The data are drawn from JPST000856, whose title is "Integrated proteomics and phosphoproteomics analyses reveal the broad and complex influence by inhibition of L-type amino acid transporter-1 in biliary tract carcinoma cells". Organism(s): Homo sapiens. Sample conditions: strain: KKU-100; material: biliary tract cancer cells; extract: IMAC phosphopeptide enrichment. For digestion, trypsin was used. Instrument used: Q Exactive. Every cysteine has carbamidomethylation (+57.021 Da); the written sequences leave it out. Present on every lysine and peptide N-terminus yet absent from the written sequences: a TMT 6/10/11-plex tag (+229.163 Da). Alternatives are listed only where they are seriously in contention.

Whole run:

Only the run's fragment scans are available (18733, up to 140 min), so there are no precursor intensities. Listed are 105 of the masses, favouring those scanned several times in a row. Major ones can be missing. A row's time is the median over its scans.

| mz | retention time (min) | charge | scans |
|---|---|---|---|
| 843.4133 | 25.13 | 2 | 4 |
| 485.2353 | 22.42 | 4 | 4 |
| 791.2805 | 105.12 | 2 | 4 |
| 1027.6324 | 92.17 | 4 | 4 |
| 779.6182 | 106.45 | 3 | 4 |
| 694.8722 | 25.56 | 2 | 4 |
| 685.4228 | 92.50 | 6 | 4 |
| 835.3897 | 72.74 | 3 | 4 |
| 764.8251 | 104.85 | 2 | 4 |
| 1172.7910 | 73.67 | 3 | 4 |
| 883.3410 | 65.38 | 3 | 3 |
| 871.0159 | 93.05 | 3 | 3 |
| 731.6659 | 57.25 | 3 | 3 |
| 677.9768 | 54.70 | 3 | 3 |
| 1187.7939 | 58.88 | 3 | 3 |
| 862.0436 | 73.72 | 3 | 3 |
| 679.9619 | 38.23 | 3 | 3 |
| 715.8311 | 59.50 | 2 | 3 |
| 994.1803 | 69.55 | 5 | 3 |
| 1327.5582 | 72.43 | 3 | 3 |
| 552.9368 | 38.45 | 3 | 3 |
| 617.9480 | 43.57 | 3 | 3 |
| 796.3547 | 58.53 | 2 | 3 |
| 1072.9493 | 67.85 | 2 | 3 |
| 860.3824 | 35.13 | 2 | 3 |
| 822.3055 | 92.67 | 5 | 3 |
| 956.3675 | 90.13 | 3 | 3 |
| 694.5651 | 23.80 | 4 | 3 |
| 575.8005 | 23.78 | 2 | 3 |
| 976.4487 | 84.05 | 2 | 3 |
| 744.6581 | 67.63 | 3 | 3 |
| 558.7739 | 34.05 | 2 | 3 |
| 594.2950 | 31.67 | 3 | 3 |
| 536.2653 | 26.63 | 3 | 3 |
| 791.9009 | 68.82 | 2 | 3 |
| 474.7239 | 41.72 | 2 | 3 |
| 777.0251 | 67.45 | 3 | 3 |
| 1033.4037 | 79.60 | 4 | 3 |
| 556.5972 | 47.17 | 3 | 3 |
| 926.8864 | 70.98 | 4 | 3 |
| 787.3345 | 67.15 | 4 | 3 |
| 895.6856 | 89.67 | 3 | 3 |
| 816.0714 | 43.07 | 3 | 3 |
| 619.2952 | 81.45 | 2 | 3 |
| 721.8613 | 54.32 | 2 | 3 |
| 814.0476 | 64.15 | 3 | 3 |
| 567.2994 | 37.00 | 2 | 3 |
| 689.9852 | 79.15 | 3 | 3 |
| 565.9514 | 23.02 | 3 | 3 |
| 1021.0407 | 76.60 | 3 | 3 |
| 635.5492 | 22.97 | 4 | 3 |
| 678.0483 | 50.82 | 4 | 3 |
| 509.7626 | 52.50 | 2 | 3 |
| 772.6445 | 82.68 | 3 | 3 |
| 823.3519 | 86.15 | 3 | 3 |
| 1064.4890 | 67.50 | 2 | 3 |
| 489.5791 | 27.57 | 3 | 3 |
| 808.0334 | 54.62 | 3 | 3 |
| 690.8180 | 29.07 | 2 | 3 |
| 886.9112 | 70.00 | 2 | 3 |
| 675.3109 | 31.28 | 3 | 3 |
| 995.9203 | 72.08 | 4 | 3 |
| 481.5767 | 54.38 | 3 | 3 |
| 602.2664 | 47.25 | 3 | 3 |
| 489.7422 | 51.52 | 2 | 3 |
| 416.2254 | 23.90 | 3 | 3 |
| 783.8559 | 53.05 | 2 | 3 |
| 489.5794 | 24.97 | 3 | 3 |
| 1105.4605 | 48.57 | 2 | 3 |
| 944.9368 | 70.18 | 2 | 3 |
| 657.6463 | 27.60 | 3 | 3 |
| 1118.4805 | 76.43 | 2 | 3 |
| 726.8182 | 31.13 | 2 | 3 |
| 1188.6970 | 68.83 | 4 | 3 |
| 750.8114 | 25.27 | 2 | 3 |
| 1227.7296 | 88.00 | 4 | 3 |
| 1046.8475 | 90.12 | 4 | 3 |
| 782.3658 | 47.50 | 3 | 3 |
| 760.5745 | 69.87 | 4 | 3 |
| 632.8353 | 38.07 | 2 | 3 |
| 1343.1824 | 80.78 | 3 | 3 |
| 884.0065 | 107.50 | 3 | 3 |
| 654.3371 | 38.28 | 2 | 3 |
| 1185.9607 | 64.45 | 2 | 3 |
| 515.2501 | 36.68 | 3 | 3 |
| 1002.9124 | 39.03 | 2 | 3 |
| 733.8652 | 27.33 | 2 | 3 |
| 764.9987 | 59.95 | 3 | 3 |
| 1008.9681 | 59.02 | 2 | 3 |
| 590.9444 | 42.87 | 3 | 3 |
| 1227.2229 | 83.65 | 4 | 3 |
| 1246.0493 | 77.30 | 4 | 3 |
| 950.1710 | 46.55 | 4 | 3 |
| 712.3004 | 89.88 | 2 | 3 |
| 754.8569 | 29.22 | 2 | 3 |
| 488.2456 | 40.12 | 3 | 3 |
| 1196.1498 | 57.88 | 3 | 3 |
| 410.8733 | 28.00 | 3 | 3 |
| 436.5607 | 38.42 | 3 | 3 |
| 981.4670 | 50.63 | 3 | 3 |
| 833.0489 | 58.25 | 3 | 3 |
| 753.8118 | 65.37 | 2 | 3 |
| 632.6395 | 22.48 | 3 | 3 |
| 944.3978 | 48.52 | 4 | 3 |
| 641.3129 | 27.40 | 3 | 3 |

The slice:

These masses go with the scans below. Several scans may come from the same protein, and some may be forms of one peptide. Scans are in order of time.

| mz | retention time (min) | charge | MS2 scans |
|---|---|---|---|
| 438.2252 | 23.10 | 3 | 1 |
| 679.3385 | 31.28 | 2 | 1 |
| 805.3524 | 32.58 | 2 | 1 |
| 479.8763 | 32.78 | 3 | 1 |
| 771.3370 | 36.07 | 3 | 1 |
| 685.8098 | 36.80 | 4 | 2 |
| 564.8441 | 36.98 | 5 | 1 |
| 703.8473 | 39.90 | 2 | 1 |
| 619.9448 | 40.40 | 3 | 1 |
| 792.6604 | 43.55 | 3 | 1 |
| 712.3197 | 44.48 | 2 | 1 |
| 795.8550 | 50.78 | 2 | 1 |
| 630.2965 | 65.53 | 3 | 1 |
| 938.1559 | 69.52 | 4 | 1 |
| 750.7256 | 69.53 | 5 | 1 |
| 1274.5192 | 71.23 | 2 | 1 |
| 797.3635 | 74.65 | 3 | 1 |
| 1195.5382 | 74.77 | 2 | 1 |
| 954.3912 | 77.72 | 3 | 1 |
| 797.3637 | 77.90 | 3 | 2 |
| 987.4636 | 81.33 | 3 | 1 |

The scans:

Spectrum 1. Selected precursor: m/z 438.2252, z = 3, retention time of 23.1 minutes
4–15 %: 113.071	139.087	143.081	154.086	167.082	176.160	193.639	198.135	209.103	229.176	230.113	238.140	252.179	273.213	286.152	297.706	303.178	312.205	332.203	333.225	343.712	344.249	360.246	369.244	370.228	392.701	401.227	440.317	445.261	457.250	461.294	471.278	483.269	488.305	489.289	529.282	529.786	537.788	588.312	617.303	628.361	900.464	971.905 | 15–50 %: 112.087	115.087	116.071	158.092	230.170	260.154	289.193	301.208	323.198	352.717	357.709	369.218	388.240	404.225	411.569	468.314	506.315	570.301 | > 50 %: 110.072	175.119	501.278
Likeliest peptide: ASTRS[Phospho]PTQR [very high]
Protein: Pleckstrin homology domain-containing family M member 2 (PLEKHM2, Q8IWE5)
Peak identities: Imm-R-NH3 (112.087), y1-NH3+ (158.092), y1+ (175.119), tag ion (230.170), a1+ (273.213), y2-NH3+ (286.152), b1+ (301.208), y2+ (303.178), b4++ (323.198), b5-H3PO4++ (357.709), a2+ (360.246), b2-H2O+ (370.228), b2+ (388.240), y3+ (404.225), a3+ (461.294), b3-H2O+ (471.278), y4-H2O+ (483.269), b3+ (489.289), y4+ (501.278), y5-H3PO4+ (570.301), b4-NH3+ (628.361)

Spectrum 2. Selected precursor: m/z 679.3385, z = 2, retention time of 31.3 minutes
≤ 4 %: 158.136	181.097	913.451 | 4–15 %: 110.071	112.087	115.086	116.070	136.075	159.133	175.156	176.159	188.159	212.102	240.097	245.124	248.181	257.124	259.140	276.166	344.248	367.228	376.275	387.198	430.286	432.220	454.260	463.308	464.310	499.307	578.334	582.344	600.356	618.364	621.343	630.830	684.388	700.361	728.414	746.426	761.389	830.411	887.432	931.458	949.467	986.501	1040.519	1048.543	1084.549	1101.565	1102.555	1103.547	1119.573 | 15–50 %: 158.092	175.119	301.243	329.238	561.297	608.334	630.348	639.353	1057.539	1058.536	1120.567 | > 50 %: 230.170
Likeliest peptide: VTS[Phospho]TQQQTR [high]
Protein: Paxillin (PXN, P49023)
Peak identities: Imm-R-NH3 (112.087), y1-NH3+ (158.092), y1+ (175.119), tag ion (230.170), y2-NH3+ (259.140), y2+ (276.166), a1+ (301.243), b1+ (329.238), y3-NH3+ (387.198), b2+ (430.286), b3-H3PO4+ (499.307), b4-H3PO4+ (600.356), p-H3PO4++ (630.348), b5-H3PO4+ (728.414), y6+ (761.389), y7-H3PO4+ (830.411), y8-H3PO4+ (931.458)

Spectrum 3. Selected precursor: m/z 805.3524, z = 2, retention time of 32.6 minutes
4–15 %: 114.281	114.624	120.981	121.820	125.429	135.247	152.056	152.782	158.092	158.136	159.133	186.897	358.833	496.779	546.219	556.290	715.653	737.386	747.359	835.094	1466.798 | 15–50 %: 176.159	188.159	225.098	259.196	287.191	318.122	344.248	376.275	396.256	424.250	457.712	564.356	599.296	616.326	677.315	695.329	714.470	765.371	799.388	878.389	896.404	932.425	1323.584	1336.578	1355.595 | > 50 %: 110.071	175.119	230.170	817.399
Likeliest peptide: GHSS[Phospho]DSNPAICR [moderate]; GHS[Phospho]SDSNPAICR [very low]
The site of the modification is ambiguous.
Protein: RRP12-like protein (RRP12, Q5JTH9)
Peak identities, assuming the first: Imm-H (110.071), y1-NH3+ (158.092), y1+ (175.119), HS internal (225.098), tag ion (230.170), a1+ (259.196), b1+ (287.191), y2-NH3+ (318.122), a2+ (396.256), b2+ (424.250), y8-H2O++ (457.712), b8++ (546.219), y5-NH3+ (599.296), y5+ (616.326), b5-H3PO4+ (695.329), y7-H2O+ (799.388), y7+ (817.399), b7-H3PO4+ (896.404), y8+ (932.425)

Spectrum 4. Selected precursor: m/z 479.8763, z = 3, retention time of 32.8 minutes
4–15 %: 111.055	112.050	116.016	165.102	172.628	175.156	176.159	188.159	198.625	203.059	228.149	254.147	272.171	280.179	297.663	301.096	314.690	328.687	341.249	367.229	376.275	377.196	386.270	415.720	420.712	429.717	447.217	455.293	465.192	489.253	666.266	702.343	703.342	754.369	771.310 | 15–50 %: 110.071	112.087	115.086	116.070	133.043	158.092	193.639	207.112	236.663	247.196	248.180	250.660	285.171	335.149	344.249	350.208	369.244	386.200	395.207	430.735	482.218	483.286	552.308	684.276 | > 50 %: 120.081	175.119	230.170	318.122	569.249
Likeliest peptide: RNS[Phospho]SDSFCR [very high]
Protein: Tetratricopeptide repeat protein 14 (TTC14, Q96N46)
Peak identities: Imm-R-NH3 (112.087), Imm-F (120.081), Imm-C(cam) (133.043), y1-NH3+ (158.092), y1+ (175.119), b1++ (193.639), tag ion (230.170), b2++ (250.660), b3-H3PO4++ (285.171), y2-NH3+ (318.122), b4-H3PO4++ (328.687), y2+ (335.149), b5-H3PO4++ (386.200), b1+ (386.270), b6-H3PO4++ (429.717), p-H3PO4+++ (447.217), y3-NH3+ (465.192), y3+ (482.218), b2-NH3+ (483.286), y4+ (569.249), y5-H2O+ (666.266), y5+ (684.276), y6+ (771.310)

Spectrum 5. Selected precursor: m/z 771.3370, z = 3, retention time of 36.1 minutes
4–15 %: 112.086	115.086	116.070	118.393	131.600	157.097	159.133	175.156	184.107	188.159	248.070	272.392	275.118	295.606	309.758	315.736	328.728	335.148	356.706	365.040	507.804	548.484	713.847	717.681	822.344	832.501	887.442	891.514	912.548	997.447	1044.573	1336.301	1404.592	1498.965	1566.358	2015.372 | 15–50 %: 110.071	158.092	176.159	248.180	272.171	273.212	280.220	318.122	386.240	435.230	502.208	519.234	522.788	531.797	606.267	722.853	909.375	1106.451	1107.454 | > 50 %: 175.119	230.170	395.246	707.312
Likeliest peptide: KS[Phospho]DASDM[Oxidation]NSDTSPSCR [very high]
Protein: Proline and serine-rich protein 2 (PROSER2, Q86WR7)
Peak identities: Imm-R-NH3 (112.086), y1-NH3+ (158.092), y1+ (175.119), tag ion (230.170), y2-NH3+ (318.122), b2-H3PO4++ (328.728), y2+ (335.148), b3-H3PO4++ (386.240), b3++ (435.230), y4-NH3+ (502.208), y4+ (519.234), b6-H3PO4++ (522.788), y5+ (606.267), y6+ (707.312), y7+ (822.344), y8+ (909.375), b6-H3PO4+ (1044.573), y10-CH4SO+ (1106.451), y10-CH4SO+ isotope (1107.454)

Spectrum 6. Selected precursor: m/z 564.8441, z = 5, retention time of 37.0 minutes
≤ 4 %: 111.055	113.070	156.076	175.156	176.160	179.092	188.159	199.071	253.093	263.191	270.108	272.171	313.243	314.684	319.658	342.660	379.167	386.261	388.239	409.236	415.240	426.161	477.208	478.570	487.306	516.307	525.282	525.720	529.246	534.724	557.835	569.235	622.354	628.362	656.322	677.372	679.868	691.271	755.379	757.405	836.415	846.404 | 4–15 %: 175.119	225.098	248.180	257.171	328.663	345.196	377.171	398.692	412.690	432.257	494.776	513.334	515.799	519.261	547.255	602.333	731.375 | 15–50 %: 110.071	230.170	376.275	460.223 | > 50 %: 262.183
Likeliest peptide: DDSHS[Phospho]AEDS[Phospho]EDEKEDHK [very high]
Protein: Nuclear ubiquitous casein and cyclin-dependent kinase substrate 1 (NUCKS1, Q9H1E3)
Peak identities: Imm-H (110.071), SH internal (225.098), tag ion (230.170), DH internal (253.093), y2++ (257.171), y3++ (314.684), b4++ (342.660), b1+ (345.196), y1+ (376.275), b5-H3PO4++ (377.171), b6-H3PO4++ (412.690), y6+++ (415.240), b5++ (426.161), b2+ (460.223), b7-H3PO4++ (477.208), EK internal (487.306), y2+ (513.334), a3+ (519.261), b3-H2O+ (529.246), b8-H3PO4++ (534.724), b3+ (547.255), y5++ (557.835), DEK internal (602.333), y6++ (622.354), y3+ (628.362), y7++ (679.868), EDEK internal (731.375), y4+ (757.405), y10-H3PO4++ (836.415)

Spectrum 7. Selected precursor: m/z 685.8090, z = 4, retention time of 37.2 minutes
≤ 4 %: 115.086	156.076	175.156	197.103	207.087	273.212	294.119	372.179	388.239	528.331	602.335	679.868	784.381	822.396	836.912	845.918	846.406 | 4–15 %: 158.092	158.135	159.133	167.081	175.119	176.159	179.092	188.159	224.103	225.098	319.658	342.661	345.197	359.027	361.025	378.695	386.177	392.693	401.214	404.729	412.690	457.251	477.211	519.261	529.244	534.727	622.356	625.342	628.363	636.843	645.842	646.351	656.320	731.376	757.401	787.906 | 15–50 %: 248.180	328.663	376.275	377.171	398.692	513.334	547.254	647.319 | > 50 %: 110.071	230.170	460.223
Relative to scan 6, this peptide measures about 79.98 Da lighter. Shared peaks include that scan's b3+, b4++, y1+, y2+, y3+, y4+, y6++ and y7++.
Likeliest peptide: DDSHS[Phospho]AEDSEDEKEDHK [very high]
Protein: Nuclear ubiquitous casein and cyclin-dependent kinase substrate 1 (NUCKS1, Q9H1E3)
Peak identities: Imm-H (110.071), SH-CO internal (197.103), SH-H2O internal (207.087), SH internal (225.098), tag ion (230.170), b4++ (342.661), b1+ (345.197), y1+ (376.275), b5-H3PO4++ (377.171), b6-H3PO4++ (412.690), b2+ (460.223), b7-H3PO4++ (477.211), y2+ (513.334), a3+ (519.261), b3-H2O+ (529.244), b8-H3PO4++ (534.727), b3+ (547.254), DEK internal (602.335), y6++ (622.356), y3+ (628.363), y7++ (679.868), EDEK internal (731.376), y4+ (757.401), y9++ (787.906), y10-NH3++ (836.912)

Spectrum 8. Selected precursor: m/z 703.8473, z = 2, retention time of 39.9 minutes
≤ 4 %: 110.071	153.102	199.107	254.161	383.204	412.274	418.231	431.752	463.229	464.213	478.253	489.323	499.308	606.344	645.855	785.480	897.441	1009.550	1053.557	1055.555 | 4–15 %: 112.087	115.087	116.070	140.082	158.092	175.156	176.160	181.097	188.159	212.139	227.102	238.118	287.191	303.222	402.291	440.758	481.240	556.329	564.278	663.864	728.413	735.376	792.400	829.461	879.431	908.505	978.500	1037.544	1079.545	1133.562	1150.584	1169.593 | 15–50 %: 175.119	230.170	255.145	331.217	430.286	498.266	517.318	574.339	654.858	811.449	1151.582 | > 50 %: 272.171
Likeliest peptide: TVSGPGT[Phospho]PEPR [very high]
Protein: Protein unc-45 homolog A (UNC45A, Q9H3U1)
Peak identities: Imm-R-NH3 (112.087), y1-NH3+ (158.092), y1+ (175.119), PE-CO internal (199.107), PE internal (227.102), tag ion (230.170), y2-H2O+ (254.161), y2-NH3+ (255.145), y2+ (272.171), a1+ (303.222), b1+ (331.217), y3-H2O+ (383.204), a2+ (402.291), b2-H2O+ (412.274), b2+ (430.286), y4-NH3+ (481.240), a3+ (489.323), y4+ (498.266), b3-H2O+ (499.308), b3+ (517.318), b4-H2O+ (556.329), b4+ (574.339), p-H3PO4++ (654.858), b6+ (728.413), y7-H3PO4+ (735.376), y8-H3PO4+ (792.400), b7-H3PO4+ (811.449), y9-H3PO4+ (879.431), b8-H3PO4+ (908.505), y10-H3PO4+ (978.500), b9-H3PO4+ (1037.544)

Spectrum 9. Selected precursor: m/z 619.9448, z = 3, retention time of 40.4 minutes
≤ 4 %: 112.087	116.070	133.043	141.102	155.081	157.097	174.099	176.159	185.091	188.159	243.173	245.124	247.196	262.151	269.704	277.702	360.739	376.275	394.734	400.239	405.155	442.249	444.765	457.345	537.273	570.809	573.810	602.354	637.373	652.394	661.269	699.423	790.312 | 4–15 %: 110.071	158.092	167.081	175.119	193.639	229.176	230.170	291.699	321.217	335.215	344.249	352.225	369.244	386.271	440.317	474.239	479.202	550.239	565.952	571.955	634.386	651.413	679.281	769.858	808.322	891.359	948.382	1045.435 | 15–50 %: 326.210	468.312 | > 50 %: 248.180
Likeliest peptide: RVPS[Phospho]PGM[Oxidation]EEAGCSR [very high]
Protein: BRCA1-A complex subunit RAP80 (UIMC1, Q96RL1)
Peak identities: Imm-R-NH3 (112.087), Imm-C(cam) (133.043), y1-NH3+ (158.092), y1+ (175.119), b1++ (193.639), tag ion (230.170), b2++ (243.173), y2-NH3+ (245.124), y2+ (262.151), b3++ (291.699), b4-H3PO4++ (326.210), b1+ (386.271), y3-NH3+ (405.155), a2+ (457.345), b2-NH3+ (468.312), y4+ (479.202), y5+ (550.239), b4-H3PO4+ (651.413), y6-H2O+ (661.269), y6+ (679.281), y7-H2O+ (790.312), y7+ (808.322), y8-CH4SO+ (891.359), y9-CH4SO+ (948.382), y10-CH4SO+ (1045.435)

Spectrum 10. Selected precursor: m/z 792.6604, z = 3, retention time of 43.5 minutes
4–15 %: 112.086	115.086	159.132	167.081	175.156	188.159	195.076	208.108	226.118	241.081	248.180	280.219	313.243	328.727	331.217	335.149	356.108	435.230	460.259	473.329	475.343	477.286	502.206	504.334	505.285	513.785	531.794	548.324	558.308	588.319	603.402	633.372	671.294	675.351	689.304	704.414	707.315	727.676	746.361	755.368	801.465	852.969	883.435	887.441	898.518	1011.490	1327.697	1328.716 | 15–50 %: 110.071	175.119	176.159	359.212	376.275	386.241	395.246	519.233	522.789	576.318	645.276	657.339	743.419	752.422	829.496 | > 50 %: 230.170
Against scan 5, this peptide measures about 63.97 Da heavier. Shared peaks include that scan's b3++, y1+, y2+ and y4+.
Likeliest peptide: KS[Phospho]DASDMNSDTS[Phospho]PSCR [moderate]; KS[Phospho]DASDMNS[Phospho]DTSPSCR [very low]; KS[Phospho]DASDMNSDT[Phospho]SPSCR [very low]
The site of the modification is ambiguous.
Protein: Proline and serine-rich protein 2 (PROSER2, Q86WR7)
Peak identities, assuming the first: Imm-R-NH3 (112.086), y1+ (175.119), tag ion (230.170), b2-H3PO4++ (328.727), y2+ (335.149), b3-H3PO4++ (386.241), b3++ (435.230), y4-NH3+ (502.206), y4+ (519.233), b6-H3PO4++ (522.789), b7-H3PO4++ (588.319), y6-H3PO4+ (689.304), b10-H3PO4++ (746.361)

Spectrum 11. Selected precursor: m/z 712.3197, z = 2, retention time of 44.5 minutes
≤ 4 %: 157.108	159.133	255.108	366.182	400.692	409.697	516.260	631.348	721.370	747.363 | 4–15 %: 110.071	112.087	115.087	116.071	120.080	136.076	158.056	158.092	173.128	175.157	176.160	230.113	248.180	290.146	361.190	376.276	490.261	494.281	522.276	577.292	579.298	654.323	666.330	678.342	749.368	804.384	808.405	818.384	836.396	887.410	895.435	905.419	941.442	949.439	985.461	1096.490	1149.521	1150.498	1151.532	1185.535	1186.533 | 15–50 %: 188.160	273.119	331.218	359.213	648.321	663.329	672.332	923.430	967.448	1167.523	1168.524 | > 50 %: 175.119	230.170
Likeliest peptide: EYGS[Phospho]TSSIDR [moderate]; EYGST[Phospho]SSIDR [very low]
The site of the modification is ambiguous.
Protein: Signal-induced proliferation-associated 1-like protein 2 (SIPA1L2, Q9P2F8)
Peak identities, assuming the first: Imm-R-NH3 (112.087), Imm-Y (136.076), y1-H2O+ (157.108), y1-NH3+ (158.092), y1+ (175.119), tag ion (230.170), y2-NH3+ (273.119), y2+ (290.146), a1+ (331.218), b1+ (359.213), y4+ (490.261), a2+ (494.281), b2+ (522.276), y5+ (577.292), b3+ (579.298), b4-H3PO4+ (648.321), p-H3PO4++ (663.329), y6+ (678.342), y7-H3PO4+ (747.363), b5-H3PO4+ (749.368), y8-H3PO4+ (804.384), b6-H3PO4+ (836.396), b7-H3PO4+ (923.430), y9-H3PO4+ (967.448), b9-H3PO4+ (1151.532)

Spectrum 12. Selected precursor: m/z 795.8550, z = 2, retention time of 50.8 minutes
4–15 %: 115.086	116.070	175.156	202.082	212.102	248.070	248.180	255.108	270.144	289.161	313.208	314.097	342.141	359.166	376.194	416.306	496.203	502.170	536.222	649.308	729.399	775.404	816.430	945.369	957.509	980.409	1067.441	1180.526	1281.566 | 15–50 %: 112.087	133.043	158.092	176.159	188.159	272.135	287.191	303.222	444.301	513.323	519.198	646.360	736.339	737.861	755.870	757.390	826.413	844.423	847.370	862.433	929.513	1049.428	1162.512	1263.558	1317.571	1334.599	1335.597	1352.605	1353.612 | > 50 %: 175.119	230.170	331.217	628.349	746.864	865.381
Likeliest peptide: TLS[Phospho]DESICSNR [very high]
Protein: Signal-induced proliferation-associated 1-like protein 2 (SIPA1L2, Q9P2F8)
Peak identities: Imm-R-NH3 (112.087), Imm-C(cam) (133.043), y1-NH3+ (158.092), y1+ (175.119), SN internal (202.082), tag ion (230.170), CS internal (248.070), y2-NH3+ (272.135), y2+ (289.161), a1+ (303.222), b1+ (331.217), y3-NH3+ (359.166), y3+ (376.194), a2+ (416.306), b2+ (444.301), b3-H3PO4+ (513.323), y4-NH3+ (519.198), y4+ (536.222), b4-H3PO4+ (628.349), y5+ (649.308), y6+ (736.339), p-H3PO4++ (746.864), b5-H3PO4+ (757.390), b6-H3PO4+ (844.423), y7-H2O+ (847.370), y7+ (865.381), b7-H3PO4+ (957.509), y8+ (980.409), y9-H3PO4+ (1049.428), y10-H3PO4+ (1162.512)

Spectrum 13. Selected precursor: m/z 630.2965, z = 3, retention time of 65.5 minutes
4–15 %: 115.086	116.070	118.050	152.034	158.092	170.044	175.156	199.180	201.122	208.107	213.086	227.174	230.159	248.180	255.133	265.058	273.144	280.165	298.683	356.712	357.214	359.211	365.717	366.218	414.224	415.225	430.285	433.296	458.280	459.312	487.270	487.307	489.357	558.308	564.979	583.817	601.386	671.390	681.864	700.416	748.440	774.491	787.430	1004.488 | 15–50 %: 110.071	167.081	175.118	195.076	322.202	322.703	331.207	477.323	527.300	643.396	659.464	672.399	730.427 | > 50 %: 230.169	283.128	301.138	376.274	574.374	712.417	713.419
Likeliest peptide: EVS[Phospho]PGS[Phospho]RDILDGVR [high]
Protein: BRCA1-A complex subunit RAP80 (UIMC1, Q96RL1)
Peak identities: y1-NH3+ (158.092), y1+ (175.118), tag ion (230.169), y5++ (280.165), y3+ (331.207), b1+ (359.211), a2+ (430.285), b2+ (458.280), b3-H3PO4+ (527.300), y11-H3PO4++ (583.817), y6+ (672.399), y7+ (787.430)

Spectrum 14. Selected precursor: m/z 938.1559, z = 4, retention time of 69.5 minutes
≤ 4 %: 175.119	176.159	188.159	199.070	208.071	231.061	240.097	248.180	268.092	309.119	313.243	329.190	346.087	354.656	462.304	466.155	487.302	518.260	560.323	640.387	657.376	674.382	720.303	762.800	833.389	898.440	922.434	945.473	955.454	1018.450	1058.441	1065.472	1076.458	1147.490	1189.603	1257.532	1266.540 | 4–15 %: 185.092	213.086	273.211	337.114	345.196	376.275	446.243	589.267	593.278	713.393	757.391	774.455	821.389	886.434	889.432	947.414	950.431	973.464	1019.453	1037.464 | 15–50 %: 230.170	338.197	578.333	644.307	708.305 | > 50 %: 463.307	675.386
Likeliest peptide: DTM[Oxidation]DLESSS[Phospho]S[Phospho]EEEKEDDDDALVPDSK [very low]; DTM[Oxidation]DLESS[Phospho]S[Phospho]SEEEKEDDDDALVPDSK [very low]; DTM[Oxidation]DLESS[Phospho]SS[Phospho]EEEKEDDDDALVPDSK [very low]
The site of the modification is ambiguous.
Protein: Transport and Golgi organization protein 1 homolog (MIA3, Q5JRA6), if the peptide is right
Peak identities, assuming the first: PD-CO internal (185.092), PD internal (213.086), tag ion (230.170), DD internal (231.061), y4-H2O++ (329.190), y4++ (338.197), b1+ (345.196), DDD internal (346.087), y1+ (376.275), b2+ (446.243), y2+ (463.307), y3-H2O+ (560.323), y3+ (578.333), b3+ (593.278), b4-CH4SO+ (644.307), y4-H2O+ (657.376), y4+ (675.386), b4+ (708.305), b5-CH4SO+ (757.391), y5+ (774.455), b5+ (821.389), b6-CH4SO+ (886.434), a6+ (922.434), b6+ (950.431), b7-CH4SO+ (973.464), b7-H2O+ (1019.453), b7+ (1037.464)

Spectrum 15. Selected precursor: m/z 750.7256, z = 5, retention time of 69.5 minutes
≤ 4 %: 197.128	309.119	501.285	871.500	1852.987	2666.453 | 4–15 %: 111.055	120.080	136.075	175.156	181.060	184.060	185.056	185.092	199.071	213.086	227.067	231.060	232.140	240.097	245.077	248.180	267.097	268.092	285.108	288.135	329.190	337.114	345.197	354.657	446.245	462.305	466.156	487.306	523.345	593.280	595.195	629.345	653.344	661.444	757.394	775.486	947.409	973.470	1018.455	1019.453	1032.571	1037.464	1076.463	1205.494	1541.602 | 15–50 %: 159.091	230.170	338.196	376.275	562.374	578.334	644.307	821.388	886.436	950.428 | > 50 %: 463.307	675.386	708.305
Likeliest peptide: DTM[Oxidation]DLESSS[Phospho]S[Phospho]EEEKEDDDDALVPDSK [very low]; DTM[Oxidation]DLESS[Phospho]S[Phospho]SEEEKEDDDDALVPDSK [very low]; DTM[Oxidation]DLESS[Phospho]SS[Phospho]EEEKEDDDDALVPDSK [very low]
The site of the modification is ambiguous.
Protein: Transport and Golgi organization protein 1 homolog (MIA3, Q5JRA6)
Peak identities, assuming the first: PD-CO internal (185.092), VP internal (197.128), PD internal (213.086), ED-H2O internal (227.067), tag ion (230.170), DD internal (231.060), ED internal (245.077), y4-H2O++ (329.190), y4++ (338.196), b1+ (345.197), y1+ (376.275), b2+ (446.245), y2+ (463.307), EK internal (487.306), y3+ (578.334), b3+ (593.280), b4-CH4SO+ (644.307), y4+ (675.386), b4+ (708.305), b5-CH4SO+ (757.394), b5+ (821.388), b6-CH4SO+ (886.436), b6+ (950.428), b7-CH4SO+ (973.470), b7-H2O+ (1019.453), b7+ (1037.464)

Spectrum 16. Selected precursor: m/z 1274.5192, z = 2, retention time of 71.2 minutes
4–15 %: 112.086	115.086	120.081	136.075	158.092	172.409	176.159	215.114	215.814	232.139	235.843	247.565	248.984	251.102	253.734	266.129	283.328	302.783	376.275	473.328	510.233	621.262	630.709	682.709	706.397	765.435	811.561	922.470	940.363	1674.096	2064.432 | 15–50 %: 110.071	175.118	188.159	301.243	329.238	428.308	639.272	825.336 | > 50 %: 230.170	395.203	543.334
Likeliest peptide: VVDYS[Phospho]QFQESDDADEDYGR isolated at M+1 [moderate]; VVDYSQFQES[Phospho]DDADEDYGR isolated at M+1 [very low]; VVDYS[Phospho]QFQ[Deamidated]ESDDADEDYGR [very low]; VVDYS[Phospho]Q[Deamidated]FQESDDADEDYGR [very low]
Protein: Nuclear ubiquitous casein and cyclin-dependent kinase substrate 1 (NUCKS1, Q9H1E3)
Peak identities, assuming the first: Imm-R-NH3 (112.086), Imm-F (120.081), Imm-Y (136.075), y1-NH3+ (158.092), y1+ (175.118), y2-NH3+ (215.114), tag ion (230.170), y2+ (232.139), a1+ (301.243), b1+ (329.238), y3+ (395.203), b2+ (428.308), y4+ (510.233), b3+ (543.334), y5-H2O+ (621.262), y5+ (639.272), b4+ (706.397), y7+ (825.336), y8+ (940.363)

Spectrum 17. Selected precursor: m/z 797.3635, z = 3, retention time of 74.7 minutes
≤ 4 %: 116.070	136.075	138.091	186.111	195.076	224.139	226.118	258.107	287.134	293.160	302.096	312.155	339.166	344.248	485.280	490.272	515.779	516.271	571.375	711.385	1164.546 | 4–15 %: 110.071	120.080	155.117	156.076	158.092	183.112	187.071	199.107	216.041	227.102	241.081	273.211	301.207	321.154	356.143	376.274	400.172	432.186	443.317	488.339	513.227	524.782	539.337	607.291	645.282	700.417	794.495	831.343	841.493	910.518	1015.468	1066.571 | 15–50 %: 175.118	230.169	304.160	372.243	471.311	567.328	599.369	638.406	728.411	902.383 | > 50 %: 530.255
Likeliest peptide: AAVQELS[Phospho]SS[Phospho]ILAGEDPEER [low]; AAVQELS[Phospho]S[Phospho]SILAGEDPEER [very low]; AAVQELSS[Phospho]S[Phospho]ILAGEDPEER [very low]
The site of the modification is ambiguous.
Protein: Presenilin-1 (PSEN1, P49768)
Peak identities, assuming the first: y1-NH3+ (158.092), y1+ (175.118), GE internal (187.071), PE-CO internal (199.107), PE internal (227.102), tag ion (230.169), QE internal (258.107), a1+ (273.211), y2-NH3+ (287.134), b1+ (301.207), GED internal (302.096), y2+ (304.160), a2+ (344.248), PEE internal (356.143), b2+ (372.243), a3+ (443.317), b3+ (471.311), y4-NH3+ (513.227), y4+ (530.255), a4+ (571.375), b4+ (599.369), y5+ (645.282), a5+ (700.417), b5-NH3+ (711.385), b5+ (728.411), y7+ (831.343), b6+ (841.493), y8+ (902.383), b7-H3PO4+ (910.518), y9+ (1015.468), b9-H3PO4+ (1164.546)

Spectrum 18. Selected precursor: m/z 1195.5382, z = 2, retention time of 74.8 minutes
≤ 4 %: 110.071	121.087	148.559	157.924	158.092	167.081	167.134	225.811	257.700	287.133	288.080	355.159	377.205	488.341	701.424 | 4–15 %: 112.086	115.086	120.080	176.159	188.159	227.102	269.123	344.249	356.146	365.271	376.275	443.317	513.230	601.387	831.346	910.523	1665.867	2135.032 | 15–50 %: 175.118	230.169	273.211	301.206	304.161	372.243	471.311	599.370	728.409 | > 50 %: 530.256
Likeliest peptide: AAVQELS[Phospho]SS[Phospho]ILAGEDPEER [low]; AAVQELS[Phospho]S[Phospho]SILAGEDPEER [low]; AAVQELSS[Phospho]S[Phospho]ILAGEDPEER [very low]
The site of the modification is ambiguous.
Protein: Presenilin-1 (PSEN1, P49768)
Peak identities, assuming the first: Imm-R-NH3 (112.086), y1-NH3+ (158.092), y1+ (175.118), PE internal (227.102), tag ion (230.169), a1+ (273.211), y2-NH3+ (287.133), b1+ (301.206), y2+ (304.161), a2+ (344.249), PEE internal (356.146), b2+ (372.243), a3+ (443.317), b3+ (471.311), y4-NH3+ (513.230), y4+ (530.256), b4+ (599.370), b5+ (728.409), y7+ (831.346), b7-H3PO4+ (910.523)

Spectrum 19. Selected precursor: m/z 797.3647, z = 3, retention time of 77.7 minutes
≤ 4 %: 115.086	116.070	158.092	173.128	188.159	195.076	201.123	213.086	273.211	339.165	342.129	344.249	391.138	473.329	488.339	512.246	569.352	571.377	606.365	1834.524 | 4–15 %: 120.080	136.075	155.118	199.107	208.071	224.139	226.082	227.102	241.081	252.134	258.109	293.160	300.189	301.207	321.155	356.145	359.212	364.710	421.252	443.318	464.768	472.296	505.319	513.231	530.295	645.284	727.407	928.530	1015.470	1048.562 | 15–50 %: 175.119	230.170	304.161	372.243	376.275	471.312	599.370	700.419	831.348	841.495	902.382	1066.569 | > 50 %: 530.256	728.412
Likeliest peptide: AAVQELSS[Phospho]S[Phospho]ILAGEDPEER [very high]
Protein: Presenilin-1 (PSEN1, P49768)
Peak identities: y1-NH3+ (158.092), LS-CO internal (173.128), y1+ (175.119), PE-CO internal (199.107), LS internal (201.123), DP internal (213.086), PE internal (227.102), tag ion (230.170), QE internal (258.109), a1+ (273.211), b1+ (301.207), y2+ (304.161), EDP internal (342.129), a2+ (344.249), PEE internal (356.145), b2+ (372.243), a3+ (443.318), b3+ (471.312), y4-H2O+ (512.246), y4-NH3+ (513.231), y4+ (530.256), a4+ (571.377), b4+ (599.370), y5+ (645.284), a5+ (700.419), b5+ (728.412), y7+ (831.348), b6+ (841.495), y8+ (902.382), b7+ (928.530), y9+ (1015.470)

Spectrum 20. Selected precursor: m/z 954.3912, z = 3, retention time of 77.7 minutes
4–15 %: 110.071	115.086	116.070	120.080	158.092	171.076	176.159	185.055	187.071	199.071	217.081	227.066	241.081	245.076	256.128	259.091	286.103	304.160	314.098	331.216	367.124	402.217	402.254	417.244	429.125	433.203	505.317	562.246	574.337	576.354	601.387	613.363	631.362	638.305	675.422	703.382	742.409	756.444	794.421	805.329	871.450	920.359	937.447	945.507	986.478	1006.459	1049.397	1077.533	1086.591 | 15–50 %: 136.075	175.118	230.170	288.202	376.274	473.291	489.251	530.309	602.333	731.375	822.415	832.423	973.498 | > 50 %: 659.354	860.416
Likeliest peptide: GDSIEEILADS[Phospho]EDEEDNEEEER [very high]
Protein: RRP12-like protein (RRP12, Q5JTH9)
Peak identities: y1-NH3+ (158.092), y1+ (175.118), tag ion (230.170), y2+ (304.160), b2+ (402.217), y3+ (433.203), b3+ (489.251), y4+ (562.246), a4+ (574.337), b4+ (602.333), a5+ (703.382), b5+ (731.375), y6+ (805.329), a6+ (832.423), b6+ (860.416), y7+ (920.359), a7+ (945.507), b7+ (973.498), y8+ (1049.397), b8+ (1086.591)

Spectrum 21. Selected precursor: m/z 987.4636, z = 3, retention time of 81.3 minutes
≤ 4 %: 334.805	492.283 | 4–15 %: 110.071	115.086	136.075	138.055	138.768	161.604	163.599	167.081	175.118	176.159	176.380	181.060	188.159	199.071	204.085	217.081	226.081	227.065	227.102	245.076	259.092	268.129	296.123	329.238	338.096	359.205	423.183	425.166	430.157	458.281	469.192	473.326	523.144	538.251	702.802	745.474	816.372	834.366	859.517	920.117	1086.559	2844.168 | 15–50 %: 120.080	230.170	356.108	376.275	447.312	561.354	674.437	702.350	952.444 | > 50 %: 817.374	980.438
Likeliest peptide: VEEDDYPS[Phospho]EELLEDENAINAK [very high]
Protein: Transport and Golgi organization protein 1 homolog (MIA3, Q5JRA6)
Peak identities: Imm-Y (136.075), ED-CO internal (217.081), ED-H2O internal (227.065), tag ion (230.170), ED internal (245.076), EE internal (259.092), b1+ (329.238), y1+ (376.275), DENA internal (430.157), y2+ (447.312), b2+ (458.281), PS[Phospho]EE internal (523.144), y3+ (561.354), y4+ (674.437), b4+ (702.350), y5+ (745.474), b5+ (817.374), y6+ (859.517), a6+ (952.444), b6+ (980.438), y8-NH3+ (1086.559)

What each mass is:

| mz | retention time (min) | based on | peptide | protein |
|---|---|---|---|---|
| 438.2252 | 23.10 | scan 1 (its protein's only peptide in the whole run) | ASTRS[Phospho]PTQR | PLEKHM2 (rests on one peptide) |
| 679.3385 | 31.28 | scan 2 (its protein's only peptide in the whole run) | VTS[Phospho]TQQQTR | PXN (rests on one peptide) |
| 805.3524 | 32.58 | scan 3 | GHSS[Phospho]DSNPAICR (site uncertain) | RRP12 |
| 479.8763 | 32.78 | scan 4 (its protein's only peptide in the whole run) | RNS[Phospho]SDSFCR | TTC14 (rests on one peptide) |
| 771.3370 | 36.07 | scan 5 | KS[Phospho]DASDM[Oxidation]NSDTSPSCR | PROSER2 |
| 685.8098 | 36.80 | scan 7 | DDSHS[Phospho]AEDSEDEKEDHK | NUCKS1 |
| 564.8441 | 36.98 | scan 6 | DDSHS[Phospho]AEDS[Phospho]EDEKEDHK | NUCKS1 |
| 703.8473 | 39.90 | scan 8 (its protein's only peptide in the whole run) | TVSGPGT[Phospho]PEPR | UNC45A (rests on one peptide) |
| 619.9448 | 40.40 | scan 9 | RVPS[Phospho]PGM[Oxidation]EEAGCSR | UIMC1 |
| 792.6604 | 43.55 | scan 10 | KS[Phospho]DASDMNSDTS[Phospho]PSCR (site uncertain) | PROSER2 |
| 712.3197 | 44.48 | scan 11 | EYGS[Phospho]TSSIDR (site uncertain) | SIPA1L2 |
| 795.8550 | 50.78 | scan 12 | TLS[Phospho]DESICSNR | SIPA1L2 |
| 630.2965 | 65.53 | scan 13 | EVS[Phospho]PGS[Phospho]RDILDGVR | UIMC1 |
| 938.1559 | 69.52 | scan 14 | DTM[Oxidation]DLESSS[Phospho]S[Phospho]EEEKEDDDDALVPDSK (only a guess) | MIA3, if the peptide is right |
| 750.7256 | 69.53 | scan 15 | DTM[Oxidation]DLESSS[Phospho]S[Phospho]EEEKEDDDDALVPDSK (site uncertain) | MIA3 |
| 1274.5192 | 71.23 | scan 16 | VVDYS[Phospho]QFQESDDADEDYGR isolated at M+1 (modification uncertain) | NUCKS1 |
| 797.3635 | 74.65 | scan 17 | AAVQELS[Phospho]SS[Phospho]ILAGEDPEER (site uncertain) | PSEN1 |
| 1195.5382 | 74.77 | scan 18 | AAVQELS[Phospho]SS[Phospho]ILAGEDPEER (site uncertain) | PSEN1 |
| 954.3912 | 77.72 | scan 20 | GDSIEEILADS[Phospho]EDEEDNEEEER | RRP12 |
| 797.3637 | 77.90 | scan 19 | AAVQELSS[Phospho]S[Phospho]ILAGEDPEER | PSEN1 |
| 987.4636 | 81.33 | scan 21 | VEEDDYPS[Phospho]EELLEDENAINAK | MIA3 |

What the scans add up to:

- Scans 3 and 20: 2 peptides of RRP12-like protein (RRP12, Q5JTH9). These scans cover residues 21-32 and 1070-1091 of its 1297 residues.
- Scans 6, 7 and 16: 2 peptides of Nuclear ubiquitous casein and cyclin-dependent kinase substrate 1 (NUCKS1, Q9H1E3). These scans cover residues 10-28 and 71-87 of its 243 residues.
- Scans 9 and 13: 2 peptides of BRCA1-A complex subunit RAP80 (UIMC1, Q96RL1). These scans cover residues 461-474 and 650-663 of its 719 residues.
- Scans 11 and 12: 2 peptides of Signal-induced proliferation-associated 1-like protein 2 (SIPA1L2, Q9P2F8). These scans cover residues 191-200 and 1486-1496 of its 1722 residues.
- Scans 15 and 21: 2 peptides of Transport and Golgi organization protein 1 homolog (MIA3, Q5JRA6). These scans cover residues 399-424 and 720-740 of its 1907 residues. Scan 14 may belong here too.